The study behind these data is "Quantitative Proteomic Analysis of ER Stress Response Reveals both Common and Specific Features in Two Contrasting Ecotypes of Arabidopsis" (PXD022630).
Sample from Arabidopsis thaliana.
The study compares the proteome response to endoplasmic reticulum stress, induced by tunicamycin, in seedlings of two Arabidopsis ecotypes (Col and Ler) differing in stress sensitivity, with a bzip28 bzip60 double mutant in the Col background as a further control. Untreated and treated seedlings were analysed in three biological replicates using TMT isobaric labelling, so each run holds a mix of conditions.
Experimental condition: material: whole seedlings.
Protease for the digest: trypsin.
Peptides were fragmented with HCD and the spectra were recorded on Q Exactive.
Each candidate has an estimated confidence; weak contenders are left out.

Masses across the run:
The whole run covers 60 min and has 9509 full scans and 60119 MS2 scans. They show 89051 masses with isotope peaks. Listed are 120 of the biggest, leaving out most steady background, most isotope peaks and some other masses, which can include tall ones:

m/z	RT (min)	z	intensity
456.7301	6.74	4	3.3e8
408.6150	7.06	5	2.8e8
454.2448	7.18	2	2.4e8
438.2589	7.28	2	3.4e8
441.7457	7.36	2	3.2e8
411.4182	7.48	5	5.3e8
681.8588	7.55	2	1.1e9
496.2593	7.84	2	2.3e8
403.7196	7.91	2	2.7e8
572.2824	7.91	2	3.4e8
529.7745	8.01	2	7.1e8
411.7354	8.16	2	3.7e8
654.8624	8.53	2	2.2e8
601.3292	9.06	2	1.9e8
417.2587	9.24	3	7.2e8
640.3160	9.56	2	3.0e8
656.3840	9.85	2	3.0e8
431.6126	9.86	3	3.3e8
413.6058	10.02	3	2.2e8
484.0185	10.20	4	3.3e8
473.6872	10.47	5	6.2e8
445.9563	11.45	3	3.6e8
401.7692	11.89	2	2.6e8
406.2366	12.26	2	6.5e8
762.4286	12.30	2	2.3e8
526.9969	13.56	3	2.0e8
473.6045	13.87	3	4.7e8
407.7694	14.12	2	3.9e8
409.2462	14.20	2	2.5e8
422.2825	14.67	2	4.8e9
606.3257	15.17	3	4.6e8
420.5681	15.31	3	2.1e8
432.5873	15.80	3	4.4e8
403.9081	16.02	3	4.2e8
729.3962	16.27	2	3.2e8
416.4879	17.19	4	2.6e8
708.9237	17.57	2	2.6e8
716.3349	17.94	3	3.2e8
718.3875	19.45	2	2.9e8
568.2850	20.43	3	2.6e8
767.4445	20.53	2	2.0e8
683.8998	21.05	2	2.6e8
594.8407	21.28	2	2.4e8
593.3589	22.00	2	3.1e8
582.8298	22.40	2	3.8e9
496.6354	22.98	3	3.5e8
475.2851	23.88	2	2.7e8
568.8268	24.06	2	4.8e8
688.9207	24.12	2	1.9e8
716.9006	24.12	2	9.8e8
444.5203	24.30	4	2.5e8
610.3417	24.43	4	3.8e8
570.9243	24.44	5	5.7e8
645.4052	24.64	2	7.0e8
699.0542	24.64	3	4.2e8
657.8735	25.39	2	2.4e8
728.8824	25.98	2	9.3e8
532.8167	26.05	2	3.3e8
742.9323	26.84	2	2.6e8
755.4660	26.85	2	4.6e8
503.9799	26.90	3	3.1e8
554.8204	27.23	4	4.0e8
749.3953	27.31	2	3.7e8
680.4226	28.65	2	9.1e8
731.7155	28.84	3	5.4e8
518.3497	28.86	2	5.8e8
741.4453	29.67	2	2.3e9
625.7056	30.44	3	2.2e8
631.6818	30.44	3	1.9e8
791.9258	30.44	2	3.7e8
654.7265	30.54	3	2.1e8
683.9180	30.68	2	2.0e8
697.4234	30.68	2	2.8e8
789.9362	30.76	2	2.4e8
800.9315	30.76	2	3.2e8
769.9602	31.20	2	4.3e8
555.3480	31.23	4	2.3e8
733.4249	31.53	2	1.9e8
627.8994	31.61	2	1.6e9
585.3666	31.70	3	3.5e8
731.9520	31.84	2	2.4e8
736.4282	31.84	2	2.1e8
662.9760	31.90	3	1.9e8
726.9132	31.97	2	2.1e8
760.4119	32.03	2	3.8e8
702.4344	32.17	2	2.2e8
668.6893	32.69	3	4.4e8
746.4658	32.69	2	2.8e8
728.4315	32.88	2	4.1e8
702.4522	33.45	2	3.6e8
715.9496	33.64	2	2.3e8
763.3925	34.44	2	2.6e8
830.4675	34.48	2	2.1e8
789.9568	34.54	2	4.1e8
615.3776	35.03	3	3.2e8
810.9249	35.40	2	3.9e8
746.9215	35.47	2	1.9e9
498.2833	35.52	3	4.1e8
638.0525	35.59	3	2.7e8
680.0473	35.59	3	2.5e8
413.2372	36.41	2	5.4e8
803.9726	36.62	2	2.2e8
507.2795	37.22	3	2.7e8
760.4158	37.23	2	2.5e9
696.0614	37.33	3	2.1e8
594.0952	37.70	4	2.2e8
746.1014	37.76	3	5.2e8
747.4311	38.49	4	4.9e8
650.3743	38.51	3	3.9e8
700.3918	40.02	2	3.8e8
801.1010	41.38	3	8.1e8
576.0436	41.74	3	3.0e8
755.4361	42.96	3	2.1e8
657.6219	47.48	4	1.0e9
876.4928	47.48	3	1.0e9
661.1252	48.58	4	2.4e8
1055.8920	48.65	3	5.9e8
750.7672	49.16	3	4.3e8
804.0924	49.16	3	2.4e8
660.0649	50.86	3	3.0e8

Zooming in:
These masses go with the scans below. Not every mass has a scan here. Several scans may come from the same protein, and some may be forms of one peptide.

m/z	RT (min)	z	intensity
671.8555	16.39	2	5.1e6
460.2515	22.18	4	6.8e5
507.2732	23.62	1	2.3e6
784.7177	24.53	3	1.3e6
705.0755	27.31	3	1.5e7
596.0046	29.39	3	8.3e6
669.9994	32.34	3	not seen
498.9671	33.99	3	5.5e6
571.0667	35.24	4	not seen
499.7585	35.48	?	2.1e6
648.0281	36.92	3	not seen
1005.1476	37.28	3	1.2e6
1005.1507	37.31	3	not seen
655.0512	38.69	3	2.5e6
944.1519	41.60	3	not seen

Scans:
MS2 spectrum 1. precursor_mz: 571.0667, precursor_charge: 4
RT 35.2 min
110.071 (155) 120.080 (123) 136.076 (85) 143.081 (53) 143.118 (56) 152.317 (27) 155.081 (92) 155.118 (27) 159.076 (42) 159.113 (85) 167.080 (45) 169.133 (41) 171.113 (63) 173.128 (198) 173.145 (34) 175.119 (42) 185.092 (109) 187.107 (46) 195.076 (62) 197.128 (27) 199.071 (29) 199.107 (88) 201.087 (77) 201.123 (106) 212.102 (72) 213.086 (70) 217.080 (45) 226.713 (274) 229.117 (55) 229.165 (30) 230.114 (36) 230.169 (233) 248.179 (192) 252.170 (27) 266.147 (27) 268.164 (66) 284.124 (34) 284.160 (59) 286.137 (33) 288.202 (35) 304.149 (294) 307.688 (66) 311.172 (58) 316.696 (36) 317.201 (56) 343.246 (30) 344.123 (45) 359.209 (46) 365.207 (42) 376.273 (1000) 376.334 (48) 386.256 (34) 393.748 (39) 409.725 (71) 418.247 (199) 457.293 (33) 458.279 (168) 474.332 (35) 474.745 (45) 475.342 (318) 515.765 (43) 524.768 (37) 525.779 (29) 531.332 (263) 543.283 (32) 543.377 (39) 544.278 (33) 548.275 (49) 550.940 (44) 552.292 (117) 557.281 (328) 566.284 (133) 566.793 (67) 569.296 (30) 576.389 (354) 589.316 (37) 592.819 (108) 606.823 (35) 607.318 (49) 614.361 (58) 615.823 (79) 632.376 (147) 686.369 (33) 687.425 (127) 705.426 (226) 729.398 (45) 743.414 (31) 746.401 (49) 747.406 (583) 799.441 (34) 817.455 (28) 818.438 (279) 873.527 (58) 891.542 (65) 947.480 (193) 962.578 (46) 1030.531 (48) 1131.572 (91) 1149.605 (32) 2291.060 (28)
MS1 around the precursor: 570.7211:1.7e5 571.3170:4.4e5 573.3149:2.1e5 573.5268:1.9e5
Interpretation: [TMT6plex]-STLTDAETTVAASVETVK[TMT6plex] (confidence 99%)
Source protein: Uncharacterized protein (AXX17_At2g27050, A0A178VZE3)
Fragment assignments: 376.273: y_1 | 747.406: b_5 | 576.389: y_3 | 475.342: y_2 | 818.438: b_6 | 531.332: b_3 | 230.169: intact tag | 705.426: y_4 | 418.247: b_2 | 173.128: int(TV-CO) | 947.480: b_7 | 632.376: b_4 | 687.425: y_4-H2O | 201.123: int(TV) | 1131.572: b_9-H2O | 159.113: int(SV-CO) | 201.087: int(AE) | 212.102: int(AAS-H2O) | 891.542: y_6 | 171.113: int(VA) | 873.527: y_6-H2O | 614.361: b_4-H2O | 143.118: int(VA-CO) | 317.201: b_1 | 229.117: int(VE) | 143.081: int(AA) | 1030.531: b_8-H2O | 187.107: int(SV) | 962.578: y_7 | 217.080: int(TD) | 729.398: b_5-H2O | 159.076: int(AS) | 393.748: y_5-H2O++ | 230.114: int(AAS) | 199.071: int(TD-H2O)

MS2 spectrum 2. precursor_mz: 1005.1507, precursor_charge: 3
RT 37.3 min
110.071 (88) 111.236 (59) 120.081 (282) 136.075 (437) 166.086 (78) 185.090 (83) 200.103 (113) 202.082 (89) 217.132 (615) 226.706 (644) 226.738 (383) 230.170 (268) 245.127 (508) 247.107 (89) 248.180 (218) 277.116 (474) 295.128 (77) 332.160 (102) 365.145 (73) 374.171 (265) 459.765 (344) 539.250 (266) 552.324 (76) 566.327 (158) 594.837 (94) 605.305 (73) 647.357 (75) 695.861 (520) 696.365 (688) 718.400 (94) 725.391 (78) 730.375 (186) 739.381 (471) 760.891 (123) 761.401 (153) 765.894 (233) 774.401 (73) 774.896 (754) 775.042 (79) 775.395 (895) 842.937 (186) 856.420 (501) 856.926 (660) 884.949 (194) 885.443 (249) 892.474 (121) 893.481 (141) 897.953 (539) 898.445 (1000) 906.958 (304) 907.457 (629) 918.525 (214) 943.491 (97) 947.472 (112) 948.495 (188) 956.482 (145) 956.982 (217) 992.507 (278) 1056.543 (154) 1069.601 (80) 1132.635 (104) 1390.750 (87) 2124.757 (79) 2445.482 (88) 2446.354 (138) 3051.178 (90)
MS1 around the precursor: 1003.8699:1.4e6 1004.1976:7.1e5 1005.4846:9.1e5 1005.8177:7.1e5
Interpretation: [TMT6plex]-SK[TMT6plex]EDGGVGSDSAYTVAQYNSPFEF (confidence 99%)
Source protein: hypothetical protein (AXX17_At1g17890, A0A178W6J0)
Fragment assignments: 898.445: b_14-NH3++ | 775.395: b_12++ 13C | 774.896: b_12++ | 696.365: b_10++ 13C | 856.926: b_13++ 13C | 907.457: b_14++ 13C | 217.132: int(PF-CO) | 897.953: b_14-H2O++ | 695.861: b_10++ | 245.127: int(PF) | 856.420: b_13++ | 277.116: y_2-H2O | 739.381: b_11++ | 136.075: Imm-Y | 459.765: b_4++ | 906.958: b_14++ | 120.081: Imm-F | 230.170: intact tag | 539.250: y_4 | 374.171: int(PFE) | 765.894: b_12-H2O++ | 956.982: b_15++ 13C | 918.525: b_4 | 730.375: b_11-H2O++ | 566.327: b_7++ | 956.482: b_15++ | 200.103: int(AQ) | 947.472: b_15-H2O++ | 332.160: int(SPF) | 594.837: b_8++ | 202.082: int(NS) | 1390.750: b_10 | 185.090: int(SP) | 166.086: y_1 | 295.128: y_2 | 365.145: int(YNS)

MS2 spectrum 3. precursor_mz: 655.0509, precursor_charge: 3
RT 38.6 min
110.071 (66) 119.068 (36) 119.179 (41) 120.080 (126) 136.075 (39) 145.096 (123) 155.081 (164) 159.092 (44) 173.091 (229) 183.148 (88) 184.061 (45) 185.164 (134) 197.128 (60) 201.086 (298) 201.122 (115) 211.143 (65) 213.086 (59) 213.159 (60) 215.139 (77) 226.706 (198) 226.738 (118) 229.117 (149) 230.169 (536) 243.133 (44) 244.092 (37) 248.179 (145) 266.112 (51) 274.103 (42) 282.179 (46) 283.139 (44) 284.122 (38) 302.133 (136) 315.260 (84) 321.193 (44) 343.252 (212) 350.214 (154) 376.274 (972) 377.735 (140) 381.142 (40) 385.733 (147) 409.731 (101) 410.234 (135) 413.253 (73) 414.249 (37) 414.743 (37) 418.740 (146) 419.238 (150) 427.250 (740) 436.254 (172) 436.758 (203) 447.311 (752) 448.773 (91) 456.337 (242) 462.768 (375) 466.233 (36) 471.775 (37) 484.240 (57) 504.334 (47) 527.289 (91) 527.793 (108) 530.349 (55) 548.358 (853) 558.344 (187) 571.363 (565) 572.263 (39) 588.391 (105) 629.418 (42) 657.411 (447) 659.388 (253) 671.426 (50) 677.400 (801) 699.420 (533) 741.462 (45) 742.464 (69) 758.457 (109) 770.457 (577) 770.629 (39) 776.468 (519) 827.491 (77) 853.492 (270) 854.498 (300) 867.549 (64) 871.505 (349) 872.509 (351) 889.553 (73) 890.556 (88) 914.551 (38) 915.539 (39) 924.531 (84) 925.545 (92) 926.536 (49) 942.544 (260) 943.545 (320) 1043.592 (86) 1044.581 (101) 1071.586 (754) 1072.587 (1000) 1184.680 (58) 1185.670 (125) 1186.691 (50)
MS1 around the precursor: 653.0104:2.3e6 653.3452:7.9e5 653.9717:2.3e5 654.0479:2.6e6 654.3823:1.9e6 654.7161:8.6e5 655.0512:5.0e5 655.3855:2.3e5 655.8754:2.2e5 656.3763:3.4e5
Interpretation: none found

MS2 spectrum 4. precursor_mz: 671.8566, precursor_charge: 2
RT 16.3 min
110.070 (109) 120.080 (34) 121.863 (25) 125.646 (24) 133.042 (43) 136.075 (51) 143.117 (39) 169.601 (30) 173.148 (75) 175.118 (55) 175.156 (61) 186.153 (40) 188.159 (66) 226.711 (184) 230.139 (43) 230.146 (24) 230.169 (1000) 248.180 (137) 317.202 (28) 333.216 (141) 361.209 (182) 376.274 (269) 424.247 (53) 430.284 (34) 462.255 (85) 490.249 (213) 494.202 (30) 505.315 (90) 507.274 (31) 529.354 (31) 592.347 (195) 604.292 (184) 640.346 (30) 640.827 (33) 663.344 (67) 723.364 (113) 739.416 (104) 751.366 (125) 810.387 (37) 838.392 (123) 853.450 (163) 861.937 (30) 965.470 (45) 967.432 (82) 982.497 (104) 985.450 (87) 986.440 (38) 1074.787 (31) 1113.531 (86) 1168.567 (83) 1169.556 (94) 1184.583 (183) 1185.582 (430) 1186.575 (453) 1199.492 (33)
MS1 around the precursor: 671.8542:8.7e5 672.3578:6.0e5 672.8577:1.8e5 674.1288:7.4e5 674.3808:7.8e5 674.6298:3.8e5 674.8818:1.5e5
Interpretation: [TMT6plex]-MENFSEK[TMT6plex] (confidence 99%)
Source protein: Methylesterase 2 (MES2, O80476)
Fragment assignments: 230.169: intact tag | 376.274: y_1 | 490.249: b_2 | 592.347: y_3 | 604.292: b_3 | 361.209: b_1 | 853.450: y_5 | 333.216: a_1 | 751.366: b_4 | 838.392: b_5 | 723.364: a_4 | 982.497: y_6 | 739.416: y_4 | 505.315: y_2 | 462.255: a_2 | 967.432: b_6 | 663.344: precursor-NH3++ | 965.470: y_6-NH3 | 810.387: a_5 | 120.080: Imm-F

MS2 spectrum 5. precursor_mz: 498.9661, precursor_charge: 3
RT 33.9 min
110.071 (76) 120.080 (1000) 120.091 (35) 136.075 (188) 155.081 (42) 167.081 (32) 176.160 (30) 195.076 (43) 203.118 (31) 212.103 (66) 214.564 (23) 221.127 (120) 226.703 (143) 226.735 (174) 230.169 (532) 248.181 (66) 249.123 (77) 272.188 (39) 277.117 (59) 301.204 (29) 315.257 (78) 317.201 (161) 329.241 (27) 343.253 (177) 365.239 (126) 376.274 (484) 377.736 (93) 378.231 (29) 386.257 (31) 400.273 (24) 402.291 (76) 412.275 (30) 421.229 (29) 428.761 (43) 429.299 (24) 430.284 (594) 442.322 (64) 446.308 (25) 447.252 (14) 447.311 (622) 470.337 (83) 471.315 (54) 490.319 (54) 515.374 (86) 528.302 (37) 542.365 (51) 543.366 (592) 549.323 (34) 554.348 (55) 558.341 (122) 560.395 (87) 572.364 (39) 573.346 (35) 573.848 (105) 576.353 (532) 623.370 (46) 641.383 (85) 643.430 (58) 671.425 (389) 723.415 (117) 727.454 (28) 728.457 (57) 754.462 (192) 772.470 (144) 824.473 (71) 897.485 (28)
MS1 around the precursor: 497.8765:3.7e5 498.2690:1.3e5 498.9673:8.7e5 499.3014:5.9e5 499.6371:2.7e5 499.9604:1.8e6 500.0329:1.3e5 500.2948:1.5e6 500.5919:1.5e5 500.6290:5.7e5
Interpretation: [TMT6plex]-SLLQTFEAK[TMT6plex] (confidence 99%)
Source protein: Uncharacterized protein (AXX17_At2g27050, A0A178VZE3)
Fragment assignments: 120.080: Imm-F | 447.311: y_2 | 430.284: b_2 | 543.366: b_3 | 576.353: y_3 | 230.169: intact tag | 376.274: y_1 | 671.425: b_4 | 754.462: b_5-H2O | 317.201: b_1 | 772.470: b_5 | 558.341: y_3-H2O | 221.127: int(TF-CO) | 723.415: y_4 | 515.374: a_3 | 249.123: int(TF) | 402.291: a_2 | 824.473: y_5 | 277.117: int(FE) | 643.430: a_4 | 412.275: b_2-H2O | 429.299: y_2-H2O

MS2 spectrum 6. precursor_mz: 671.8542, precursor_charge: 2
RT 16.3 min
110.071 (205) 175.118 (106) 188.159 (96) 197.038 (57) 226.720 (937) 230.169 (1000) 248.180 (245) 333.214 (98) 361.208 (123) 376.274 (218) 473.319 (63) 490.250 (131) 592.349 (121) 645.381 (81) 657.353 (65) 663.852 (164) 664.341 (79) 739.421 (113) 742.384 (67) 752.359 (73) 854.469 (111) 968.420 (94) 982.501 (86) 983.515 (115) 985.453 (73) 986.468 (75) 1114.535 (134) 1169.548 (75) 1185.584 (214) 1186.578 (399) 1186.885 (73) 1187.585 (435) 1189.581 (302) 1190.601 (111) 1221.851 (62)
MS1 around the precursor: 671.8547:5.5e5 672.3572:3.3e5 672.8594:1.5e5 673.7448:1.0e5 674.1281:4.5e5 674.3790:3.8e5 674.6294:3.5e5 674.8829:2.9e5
Same precursor as scan 4 and at about the same time. Shared peaks include that scan's b_1, b_2, y_1, y_3, y_4 and y_6.
Interpretation: [TMT6plex]-MENFSEK[TMT6plex] (confidence 90%)
Source protein: Methylesterase 2 (MES2, O80476)
Fragment assignments: 230.169: intact tag | 376.274: y_1 | 490.250: b_2 | 361.208: b_1 | 592.349: y_3 | 739.421: y_4 | 333.214: a_1 | 982.501: y_6

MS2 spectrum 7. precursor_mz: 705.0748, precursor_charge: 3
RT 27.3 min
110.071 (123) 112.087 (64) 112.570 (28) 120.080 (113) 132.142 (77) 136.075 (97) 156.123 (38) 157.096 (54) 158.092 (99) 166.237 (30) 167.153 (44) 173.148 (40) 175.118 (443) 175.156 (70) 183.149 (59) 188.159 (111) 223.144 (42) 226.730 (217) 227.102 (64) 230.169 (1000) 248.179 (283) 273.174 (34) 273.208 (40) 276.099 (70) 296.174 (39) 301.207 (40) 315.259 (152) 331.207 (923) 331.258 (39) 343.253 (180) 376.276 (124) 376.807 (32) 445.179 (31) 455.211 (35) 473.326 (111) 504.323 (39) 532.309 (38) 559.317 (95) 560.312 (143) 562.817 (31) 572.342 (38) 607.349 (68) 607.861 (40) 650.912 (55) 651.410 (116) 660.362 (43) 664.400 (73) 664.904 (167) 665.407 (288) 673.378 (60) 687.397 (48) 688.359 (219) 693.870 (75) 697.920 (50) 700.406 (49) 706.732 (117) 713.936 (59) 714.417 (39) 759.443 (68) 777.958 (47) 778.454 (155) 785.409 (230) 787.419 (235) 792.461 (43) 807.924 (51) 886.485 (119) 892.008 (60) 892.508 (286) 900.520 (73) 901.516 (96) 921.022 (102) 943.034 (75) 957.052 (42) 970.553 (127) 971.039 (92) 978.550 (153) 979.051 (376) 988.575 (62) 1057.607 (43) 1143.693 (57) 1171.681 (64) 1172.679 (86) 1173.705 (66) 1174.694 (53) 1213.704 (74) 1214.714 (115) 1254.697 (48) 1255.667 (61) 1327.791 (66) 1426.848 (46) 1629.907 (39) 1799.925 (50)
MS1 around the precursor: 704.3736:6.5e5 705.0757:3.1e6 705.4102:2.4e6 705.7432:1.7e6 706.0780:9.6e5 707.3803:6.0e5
Interpretation: [TMT6plex]-LGC[Carbamidomethyl]QVIAK[TMT6plex]PELDGVR (confidence 99%)
Source protein: Adrenodoxin-like protein 2, mitochondrial (MFDX2, Q8S904)
Fragment assignments: 230.169: intact tag | 331.207: y_3 | 175.118: y_1 | 787.419: b_5 | 785.409: y_7 | 688.359: b_4 | 343.253: b_1 | 664.904: b_8++ | 315.259: a_1 | 560.312: b_3 | 158.092: y_1-NH3 | 559.317: y_5 | 1213.704: y_9 | 900.520: b_6 | 607.349: y_9++ | 759.443: a_5 | 112.087: Imm-R-NH3 | 892.008: b_12++ | 777.958: b_10++ | 660.362: a_4 | 607.861: y_9++ 13C | 532.309: a_3 | 455.211: int(PELD) | 445.179: int(GC[Carbamidomethyl]QV)

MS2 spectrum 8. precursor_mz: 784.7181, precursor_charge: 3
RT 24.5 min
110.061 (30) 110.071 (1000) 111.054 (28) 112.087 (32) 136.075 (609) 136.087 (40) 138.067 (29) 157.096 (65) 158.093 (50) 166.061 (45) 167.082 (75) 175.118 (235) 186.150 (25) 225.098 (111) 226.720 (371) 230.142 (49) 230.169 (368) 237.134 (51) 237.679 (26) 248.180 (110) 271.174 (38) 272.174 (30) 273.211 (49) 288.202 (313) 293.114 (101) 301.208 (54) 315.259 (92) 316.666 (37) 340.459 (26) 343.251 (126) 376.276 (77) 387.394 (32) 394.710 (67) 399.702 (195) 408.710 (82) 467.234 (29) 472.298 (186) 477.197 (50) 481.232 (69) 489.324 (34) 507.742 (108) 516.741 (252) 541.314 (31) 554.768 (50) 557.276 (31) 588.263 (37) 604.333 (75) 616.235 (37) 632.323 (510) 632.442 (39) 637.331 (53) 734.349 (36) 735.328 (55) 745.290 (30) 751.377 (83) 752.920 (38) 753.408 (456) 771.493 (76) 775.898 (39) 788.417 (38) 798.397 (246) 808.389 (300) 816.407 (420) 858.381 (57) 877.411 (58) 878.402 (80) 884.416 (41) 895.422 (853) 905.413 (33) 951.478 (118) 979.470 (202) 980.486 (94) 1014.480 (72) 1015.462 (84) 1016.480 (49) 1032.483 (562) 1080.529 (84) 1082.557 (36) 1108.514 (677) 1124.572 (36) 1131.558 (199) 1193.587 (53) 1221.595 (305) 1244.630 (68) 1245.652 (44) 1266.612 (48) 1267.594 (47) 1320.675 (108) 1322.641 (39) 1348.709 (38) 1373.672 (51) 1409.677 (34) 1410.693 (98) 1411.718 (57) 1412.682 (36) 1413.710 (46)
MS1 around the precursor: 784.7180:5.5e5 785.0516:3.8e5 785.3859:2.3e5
Interpretation: [TMT6plex]-IEC[Carbamidomethyl]PSYELVHSGNGYEIR (confidence 99%)
Source protein: hypothetical protein (AXX17_At1g17890, A0A178W6J0)
Fragment assignments: 110.071: Imm-H | 895.422: y_8 | 1108.514: b_7 | 136.075: Imm-Y | 1032.483: y_9 | 632.323: b_3 | 816.407: b_5 | 230.169: intact tag | 288.202: y_2 | 1221.595: b_8 | 808.389: y_7 | 516.741: y_9++ | 798.397: b_5-H2O | 175.118: y_1 | 979.470: b_6 | 1131.558: y_10 | 472.298: b_2 | 343.251: b_1 | 951.478: a_6 | 225.098: int(HS) | 1320.675: b_9 | 507.742: y_9-H2O++ | 293.114: int(YE) | 980.486: b_6 13C | 315.259: a_1 | 1015.462: y_9-NH3 | 1080.529: a_7 | 751.377: y_6 | 878.402: y_8-NH3 | 604.333: a_3 | 1014.480: y_9-H2O | 1244.630: y_11 | 877.411: y_8-H2O | 637.331: y_5 | 1193.587: a_8 | 237.134: int(VH) | 1373.672: y_12 | 477.197: int(PSYE) | 158.093: y_1-NH3 | 1016.480: y_9-NH3 13C | 1245.652: y_11 13C | 271.174: y_2-NH3 | 788.417: a_5 | 734.349: y_6-NH3 | 112.087: Imm-R-NH3 | 557.276: y_10-H2O++

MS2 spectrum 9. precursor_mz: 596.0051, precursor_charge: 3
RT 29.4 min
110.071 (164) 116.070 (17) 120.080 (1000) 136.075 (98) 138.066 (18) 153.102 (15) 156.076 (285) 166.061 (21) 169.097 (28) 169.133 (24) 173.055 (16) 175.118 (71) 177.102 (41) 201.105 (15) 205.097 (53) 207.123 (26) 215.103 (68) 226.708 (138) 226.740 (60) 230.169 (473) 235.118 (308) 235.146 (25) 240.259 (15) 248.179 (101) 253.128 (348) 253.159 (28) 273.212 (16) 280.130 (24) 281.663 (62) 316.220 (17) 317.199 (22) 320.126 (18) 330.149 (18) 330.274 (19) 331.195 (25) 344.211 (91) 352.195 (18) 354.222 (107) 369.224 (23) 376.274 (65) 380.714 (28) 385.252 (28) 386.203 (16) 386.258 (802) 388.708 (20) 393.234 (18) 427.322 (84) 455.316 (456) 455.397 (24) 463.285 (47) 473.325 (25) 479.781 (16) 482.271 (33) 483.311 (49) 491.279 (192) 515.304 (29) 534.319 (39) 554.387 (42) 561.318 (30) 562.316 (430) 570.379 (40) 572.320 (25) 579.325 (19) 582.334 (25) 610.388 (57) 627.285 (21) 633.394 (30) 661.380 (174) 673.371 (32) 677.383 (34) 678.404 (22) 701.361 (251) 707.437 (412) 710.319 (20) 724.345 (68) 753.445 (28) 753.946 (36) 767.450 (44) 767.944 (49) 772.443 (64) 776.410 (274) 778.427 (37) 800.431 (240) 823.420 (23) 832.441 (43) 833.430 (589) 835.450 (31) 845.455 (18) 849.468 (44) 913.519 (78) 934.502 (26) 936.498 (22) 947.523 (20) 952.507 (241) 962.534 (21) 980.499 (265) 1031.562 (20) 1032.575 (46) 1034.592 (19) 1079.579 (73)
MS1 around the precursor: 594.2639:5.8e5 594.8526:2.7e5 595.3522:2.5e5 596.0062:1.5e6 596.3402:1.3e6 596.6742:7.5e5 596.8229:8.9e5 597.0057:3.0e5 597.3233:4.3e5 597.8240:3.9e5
Interpretation: [TMT6plex]-NFAVDGFVPK[TMT6plex]PH (confidence 99%)
Source protein: Adrenodoxin-like protein 2, mitochondrial (MFDX2, Q8S904) (or a close relative)
Fragment assignments: 120.080: Imm-F | 833.430: b_6 | 230.169: intact tag | 455.316: int(PK[TMT6plex]) | 562.316: b_3 | 707.437: y_4 | 253.128: y_2 | 235.118: y_2-H2O | 156.076: y_1 | 776.410: b_5 | 980.499: b_7 | 952.507: a_7 | 491.279: b_2 | 661.380: b_4 | 110.071: Imm-H | 354.222: y_4++ | 344.211: b_1 | 427.322: int(PK[TMT6plex]-CO) | 215.103: int(VD) | 610.388: y_3 | 205.097: int(GF) | 463.285: a_2 | 554.387: int(VPK[TMT6plex]) | 177.102: int(GF-CO) | 534.319: a_3 | 633.394: a_4 | 320.126: int(DGF) | 138.066: y_1-H2O | 316.220: a_1 | 173.055: int(DG)

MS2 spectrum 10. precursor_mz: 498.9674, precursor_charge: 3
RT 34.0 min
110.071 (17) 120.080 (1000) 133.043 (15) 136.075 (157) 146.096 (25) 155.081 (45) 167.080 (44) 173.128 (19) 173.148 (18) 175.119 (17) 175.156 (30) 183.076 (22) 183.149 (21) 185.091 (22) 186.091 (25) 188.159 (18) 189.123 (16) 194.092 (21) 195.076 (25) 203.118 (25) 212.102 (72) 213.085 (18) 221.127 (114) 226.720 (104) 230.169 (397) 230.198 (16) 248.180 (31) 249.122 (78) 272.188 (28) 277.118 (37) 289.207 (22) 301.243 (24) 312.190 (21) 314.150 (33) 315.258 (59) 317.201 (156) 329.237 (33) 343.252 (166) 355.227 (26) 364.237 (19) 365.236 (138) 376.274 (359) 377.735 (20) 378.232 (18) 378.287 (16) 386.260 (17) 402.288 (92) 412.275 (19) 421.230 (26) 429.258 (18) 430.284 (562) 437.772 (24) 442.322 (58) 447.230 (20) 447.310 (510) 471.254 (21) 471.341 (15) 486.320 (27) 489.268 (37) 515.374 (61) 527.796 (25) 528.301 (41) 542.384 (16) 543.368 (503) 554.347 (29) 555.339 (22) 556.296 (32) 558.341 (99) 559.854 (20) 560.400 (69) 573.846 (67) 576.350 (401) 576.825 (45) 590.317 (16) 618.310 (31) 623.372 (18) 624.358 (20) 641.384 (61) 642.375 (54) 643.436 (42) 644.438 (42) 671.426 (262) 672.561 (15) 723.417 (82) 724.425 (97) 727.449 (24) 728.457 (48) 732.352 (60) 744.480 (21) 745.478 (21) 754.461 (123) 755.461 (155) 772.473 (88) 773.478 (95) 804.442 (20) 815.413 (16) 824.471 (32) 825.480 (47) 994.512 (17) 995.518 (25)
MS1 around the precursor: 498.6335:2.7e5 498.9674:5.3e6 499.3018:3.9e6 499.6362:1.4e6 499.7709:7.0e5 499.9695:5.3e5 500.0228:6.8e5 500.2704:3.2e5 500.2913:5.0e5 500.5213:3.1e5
Same precursor as scan 5 and at about the same time. The peaks in common include scan 5's b_3, b_4, b_5, y_1, y_2, y_3, y_4 and y_5.
Interpretation: [TMT6plex]-SLLQTFEAK[TMT6plex] (confidence 99%)
Source protein: Uncharacterized protein (AXX17_At2g27050, A0A178VZE3)
Fragment assignments: 120.080: Imm-F | 430.284: b_2 | 447.310: y_2 | 543.368: b_3 | 576.350: y_3 | 230.169: intact tag | 376.274: y_1 | 671.426: b_4 | 317.201: b_1 | 754.461: b_5-H2O | 221.127: int(TF-CO) | 558.341: y_3-H2O | 402.288: a_2 | 772.473: b_5 | 723.417: y_4 | 249.122: int(TF) | 515.374: a_3 | 643.436: a_4 | 277.118: int(FE) | 824.471: y_5 | 355.227: int(LLQ) | 289.207: a_1 | 744.480: a_5 | 412.275: b_2-H2O

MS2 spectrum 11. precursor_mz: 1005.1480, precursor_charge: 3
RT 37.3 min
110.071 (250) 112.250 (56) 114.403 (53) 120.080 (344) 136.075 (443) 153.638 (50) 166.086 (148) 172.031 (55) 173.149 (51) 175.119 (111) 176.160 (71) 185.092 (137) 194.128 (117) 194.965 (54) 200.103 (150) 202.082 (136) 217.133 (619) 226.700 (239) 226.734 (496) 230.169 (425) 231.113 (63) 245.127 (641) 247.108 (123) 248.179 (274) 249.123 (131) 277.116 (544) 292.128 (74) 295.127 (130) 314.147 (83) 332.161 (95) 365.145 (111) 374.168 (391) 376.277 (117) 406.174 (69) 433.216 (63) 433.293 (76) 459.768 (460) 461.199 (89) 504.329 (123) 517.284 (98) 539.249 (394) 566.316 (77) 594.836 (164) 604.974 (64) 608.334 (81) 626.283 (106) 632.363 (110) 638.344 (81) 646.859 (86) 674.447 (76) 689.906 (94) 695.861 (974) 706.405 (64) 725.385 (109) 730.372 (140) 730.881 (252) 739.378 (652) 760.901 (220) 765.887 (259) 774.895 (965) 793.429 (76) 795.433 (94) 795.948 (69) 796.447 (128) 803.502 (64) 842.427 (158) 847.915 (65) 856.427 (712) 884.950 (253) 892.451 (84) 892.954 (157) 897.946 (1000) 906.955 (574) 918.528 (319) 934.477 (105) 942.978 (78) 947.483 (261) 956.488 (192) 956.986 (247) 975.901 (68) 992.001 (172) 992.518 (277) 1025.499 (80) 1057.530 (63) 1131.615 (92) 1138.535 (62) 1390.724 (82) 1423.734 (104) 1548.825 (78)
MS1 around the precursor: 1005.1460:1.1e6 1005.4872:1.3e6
Same precursor as scan 2 and at about the same time. The peaks in common include scan 2's b_11++, b_12++, b_13++, b_14++, b_15++, y_1, y_2 and y_4.
Interpretation: [TMT6plex]-SK[TMT6plex]EDGGVGSDSAYTVAQYNSPFEF (confidence 99%)
Source protein: hypothetical protein (AXX17_At1g17890, A0A178W6J0)
Fragment assignments: 897.946: b_14-H2O++ | 695.861: b_10++ | 774.895: b_12++ | 856.427: b_13++ | 739.378: b_11++ | 245.127: int(PF) | 217.133: int(PF-CO) | 906.955: b_14++ | 277.116: y_2-H2O | 459.768: b_4++ | 136.075: Imm-Y | 230.169: intact tag | 539.249: y_4 | 374.168: int(PFE) | 120.080: Imm-F | 918.528: b_4 | 992.518: b_16++ 13C | 947.483: b_15-H2O++ | 765.887: b_12-H2O++ | 730.881: b_11-NH3++ | 956.986: b_15++ 13C | 956.488: b_15++ | 992.001: b_16++ | 594.836: b_8++ | 200.103: int(AQ) | 166.086: y_1 | 730.372: b_11-H2O++ | 185.092: int(SP) | 202.082: int(NS) | 295.127: y_2 | 365.145: int(YNS) | 626.283: y_5 | 332.161: int(SPF) | 461.199: int(SPFE) | 314.147: int(SPF-H2O) | 1390.724: b_10 | 638.344: b_9++ | 566.316: b_7++ | 674.447: b_2 | 292.128: int(QY) | 406.174: int(QYN) | 847.915: b_13-NH3++ | 803.502: b_3

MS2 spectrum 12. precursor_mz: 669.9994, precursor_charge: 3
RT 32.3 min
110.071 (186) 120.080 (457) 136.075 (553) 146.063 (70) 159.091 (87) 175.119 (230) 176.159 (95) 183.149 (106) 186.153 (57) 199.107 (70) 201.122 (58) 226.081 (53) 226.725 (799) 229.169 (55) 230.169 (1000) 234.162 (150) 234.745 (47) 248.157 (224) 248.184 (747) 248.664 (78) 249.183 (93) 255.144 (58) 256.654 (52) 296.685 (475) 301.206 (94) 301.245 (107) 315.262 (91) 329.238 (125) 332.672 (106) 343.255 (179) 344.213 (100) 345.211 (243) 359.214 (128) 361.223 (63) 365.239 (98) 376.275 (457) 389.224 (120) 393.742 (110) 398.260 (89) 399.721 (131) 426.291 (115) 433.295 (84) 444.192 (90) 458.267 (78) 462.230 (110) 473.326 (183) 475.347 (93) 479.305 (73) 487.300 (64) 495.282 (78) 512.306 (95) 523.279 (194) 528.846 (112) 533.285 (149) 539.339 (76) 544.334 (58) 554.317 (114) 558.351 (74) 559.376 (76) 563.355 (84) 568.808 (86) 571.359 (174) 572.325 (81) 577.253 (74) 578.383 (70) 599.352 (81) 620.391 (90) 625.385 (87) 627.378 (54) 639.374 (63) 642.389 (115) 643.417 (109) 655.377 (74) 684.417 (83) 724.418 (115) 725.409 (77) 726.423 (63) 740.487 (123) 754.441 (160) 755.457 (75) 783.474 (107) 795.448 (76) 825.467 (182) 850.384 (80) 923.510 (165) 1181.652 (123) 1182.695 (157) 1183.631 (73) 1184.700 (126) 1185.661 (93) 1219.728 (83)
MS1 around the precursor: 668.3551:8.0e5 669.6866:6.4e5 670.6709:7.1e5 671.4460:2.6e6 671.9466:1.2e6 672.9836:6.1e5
Interpretation: [TMT6plex]-NPALEAIGYC[Carbamidomethyl]IDGTER (confidence 85%)
Source protein: Long-chain-alcohol oxidase FAO4B (FAO4B, Q94BP3)
Fragment assignments: 230.169: intact tag | 136.075: Imm-Y | 175.119: y_1 | 825.467: b_6 | 754.441: b_5 | 462.230: y_4 | 344.213: b_1 | 512.306: b_3 | 625.385: b_4 | 850.384: y_7 | 495.282: b_3-NH3 | 755.457: b_5 13C | 577.253: y_5 | 726.423: a_5

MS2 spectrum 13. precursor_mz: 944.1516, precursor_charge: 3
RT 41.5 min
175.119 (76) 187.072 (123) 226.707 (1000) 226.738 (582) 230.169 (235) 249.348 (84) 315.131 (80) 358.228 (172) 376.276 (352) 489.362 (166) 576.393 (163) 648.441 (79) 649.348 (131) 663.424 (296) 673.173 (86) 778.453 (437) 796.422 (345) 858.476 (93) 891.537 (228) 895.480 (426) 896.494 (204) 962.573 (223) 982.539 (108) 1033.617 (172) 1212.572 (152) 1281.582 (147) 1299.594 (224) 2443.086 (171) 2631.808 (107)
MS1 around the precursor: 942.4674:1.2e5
Interpretation: [TMT6plex]-QFSGFVSDDSIGEQAAALDSSLK[TMT6plex] (confidence 99%)
Source protein: hypothetical protein (AXX17_At1g17890, A0A178W6J0)
Fragment assignments: 778.453: y_5 | 895.480: b_6 | 376.276: y_1 | 796.422: b_5 | 663.424: y_4 | 230.169: intact tag | 891.537: y_6 | 1299.594: b_10 | 962.573: y_7 | 896.494: b_6 13C | 358.228: b_1 | 1033.617: y_8 | 489.362: y_2 | 576.393: y_3 | 1212.572: b_9 | 1281.582: b_10-H2O | 649.348: b_4 | 187.072: int(GE) | 315.131: int(GEQ)

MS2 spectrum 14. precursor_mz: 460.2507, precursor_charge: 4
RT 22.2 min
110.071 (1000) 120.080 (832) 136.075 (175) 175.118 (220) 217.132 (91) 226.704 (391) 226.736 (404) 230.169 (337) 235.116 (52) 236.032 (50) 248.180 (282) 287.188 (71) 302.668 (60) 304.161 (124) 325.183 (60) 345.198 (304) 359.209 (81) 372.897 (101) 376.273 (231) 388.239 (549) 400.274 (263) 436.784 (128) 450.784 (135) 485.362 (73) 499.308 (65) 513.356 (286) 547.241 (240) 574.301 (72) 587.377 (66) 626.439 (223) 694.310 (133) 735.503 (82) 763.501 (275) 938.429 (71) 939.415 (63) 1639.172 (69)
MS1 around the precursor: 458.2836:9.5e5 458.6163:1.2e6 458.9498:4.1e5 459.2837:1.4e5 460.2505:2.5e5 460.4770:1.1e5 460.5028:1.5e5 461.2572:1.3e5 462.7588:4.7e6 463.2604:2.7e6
Interpretation: [TMT6plex]-GLILHHPFFGGEER (confidence 99%)
Source protein: Carboxylesterase 20 (CXE20, Q9LVB8)
Fragment assignments: 110.071: Imm-H | 120.080: Imm-F | 230.169: intact tag | 513.356: b_3 | 763.501: b_5 | 400.274: b_2 | 547.241: y_5 | 626.439: b_4 | 175.118: y_1 | 450.784: b_6++ | 694.310: y_6 | 304.161: y_2 | 735.503: a_5 | 485.362: a_3 | 938.429: y_8 | 287.188: b_1 | 499.308: b_7++ | 235.116: int(HP)

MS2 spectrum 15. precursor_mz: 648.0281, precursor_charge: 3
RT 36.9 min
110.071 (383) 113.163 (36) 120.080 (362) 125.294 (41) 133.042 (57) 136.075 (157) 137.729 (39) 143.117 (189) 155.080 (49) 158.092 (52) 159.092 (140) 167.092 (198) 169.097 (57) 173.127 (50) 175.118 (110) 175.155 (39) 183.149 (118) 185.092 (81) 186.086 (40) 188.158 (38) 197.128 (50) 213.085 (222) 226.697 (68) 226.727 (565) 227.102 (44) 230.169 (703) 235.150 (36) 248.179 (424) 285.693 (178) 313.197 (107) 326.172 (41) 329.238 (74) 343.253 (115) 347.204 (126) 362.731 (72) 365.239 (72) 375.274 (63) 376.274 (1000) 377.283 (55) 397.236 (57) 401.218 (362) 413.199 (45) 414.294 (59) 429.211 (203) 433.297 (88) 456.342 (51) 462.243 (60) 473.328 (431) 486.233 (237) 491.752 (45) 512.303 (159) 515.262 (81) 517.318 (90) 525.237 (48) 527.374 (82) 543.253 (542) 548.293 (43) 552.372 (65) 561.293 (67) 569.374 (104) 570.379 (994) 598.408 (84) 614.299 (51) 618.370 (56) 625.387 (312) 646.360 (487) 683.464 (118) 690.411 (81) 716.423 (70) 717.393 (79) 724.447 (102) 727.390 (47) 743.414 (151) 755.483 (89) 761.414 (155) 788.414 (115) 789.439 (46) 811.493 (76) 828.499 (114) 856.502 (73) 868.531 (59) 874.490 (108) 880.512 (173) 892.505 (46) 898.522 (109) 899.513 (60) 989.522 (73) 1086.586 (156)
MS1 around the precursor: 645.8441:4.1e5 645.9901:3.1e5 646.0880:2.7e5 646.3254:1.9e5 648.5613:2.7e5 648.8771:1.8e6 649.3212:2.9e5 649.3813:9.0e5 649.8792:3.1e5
Interpretation: [TMT6plex]-VSTEPIPDISLVDATR (confidence 90%)
Source protein: hypothetical protein (AXX17_At1g17890, A0A178W6J0)
Fragment assignments: 230.169: intact tag | 646.360: b_4 | 1086.586: y_10 | 761.414: y_7 | 743.414: b_5 | 347.204: y_3 | 828.499: a_6 | 175.118: y_1 | 874.490: y_8 | 517.318: b_3 | 329.238: b_1 | 856.502: b_6 | 989.522: y_9 | 561.293: y_5 | 618.370: a_4 | 158.092: y_1-NH3

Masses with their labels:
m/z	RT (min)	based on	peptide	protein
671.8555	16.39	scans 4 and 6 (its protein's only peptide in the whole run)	[TMT6plex]-MENFSEK[TMT6plex]	MES2 (rests on one peptide)
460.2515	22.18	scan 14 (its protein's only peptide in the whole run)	[TMT6plex]-GLILHHPFFGGEER	CXE20 (rests on one peptide)
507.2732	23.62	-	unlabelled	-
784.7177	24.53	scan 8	[TMT6plex]-IEC[Carbamidomethyl]PSYELVHSGNGYEIR	hypothetical protein (A0A178W6J0)
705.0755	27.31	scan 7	[TMT6plex]-LGC[Carbamidomethyl]QVIAK[TMT6plex]PELDGVR	MFDX2
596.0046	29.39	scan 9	[TMT6plex]-NFAVDGFVPK[TMT6plex]PH	MFDX2 (or a close relative)
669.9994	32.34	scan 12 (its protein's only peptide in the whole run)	[TMT6plex]-NPALEAIGYC[Carbamidomethyl]IDGTER	FAO4B (rests on one peptide)
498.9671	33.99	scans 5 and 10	[TMT6plex]-SLLQTFEAK[TMT6plex]	Uncharacterized protein (A0A178VZE3)
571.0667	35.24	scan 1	[TMT6plex]-STLTDAETTVAASVETVK[TMT6plex]	Uncharacterized protein (A0A178VZE3)
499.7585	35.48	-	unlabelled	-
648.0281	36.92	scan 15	[TMT6plex]-VSTEPIPDISLVDATR	hypothetical protein (A0A178W6J0)
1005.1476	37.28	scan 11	[TMT6plex]-SK[TMT6plex]EDGGVGSDSAYTVAQYNSPFEF	hypothetical protein (A0A178W6J0)
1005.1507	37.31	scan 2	[TMT6plex]-SK[TMT6plex]EDGGVGSDSAYTVAQYNSPFEF	hypothetical protein (A0A178W6J0)
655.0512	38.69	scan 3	unlabelled	-
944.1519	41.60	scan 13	[TMT6plex]-QFSGFVSDDSIGEQAAALDSSLK[TMT6plex]	hypothetical protein (A0A178W6J0)

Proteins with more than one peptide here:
- Scans 1, 5 and 10: 2 peptides of Uncharacterized protein (AXX17_At2g27050, A0A178VZE3). These scans cover residues 43-60 and 94-102 of its 164 residues.
- Scans 2, 8, 11, 13 and 15: 4 peptides of hypothetical protein (AXX17_At1g17890, A0A178W6J0). These scans cover residues 45-62, 70-85, 161-183 and 194-217 of its 232 residues.
- Scans 7 and 9: 2 peptides of Adrenodoxin-like protein 2, mitochondrial (MFDX2, Q8S904). These scans cover residues 163-177 and 186-197 of its 197 residues. 1 of the peptides could also come from a close relative.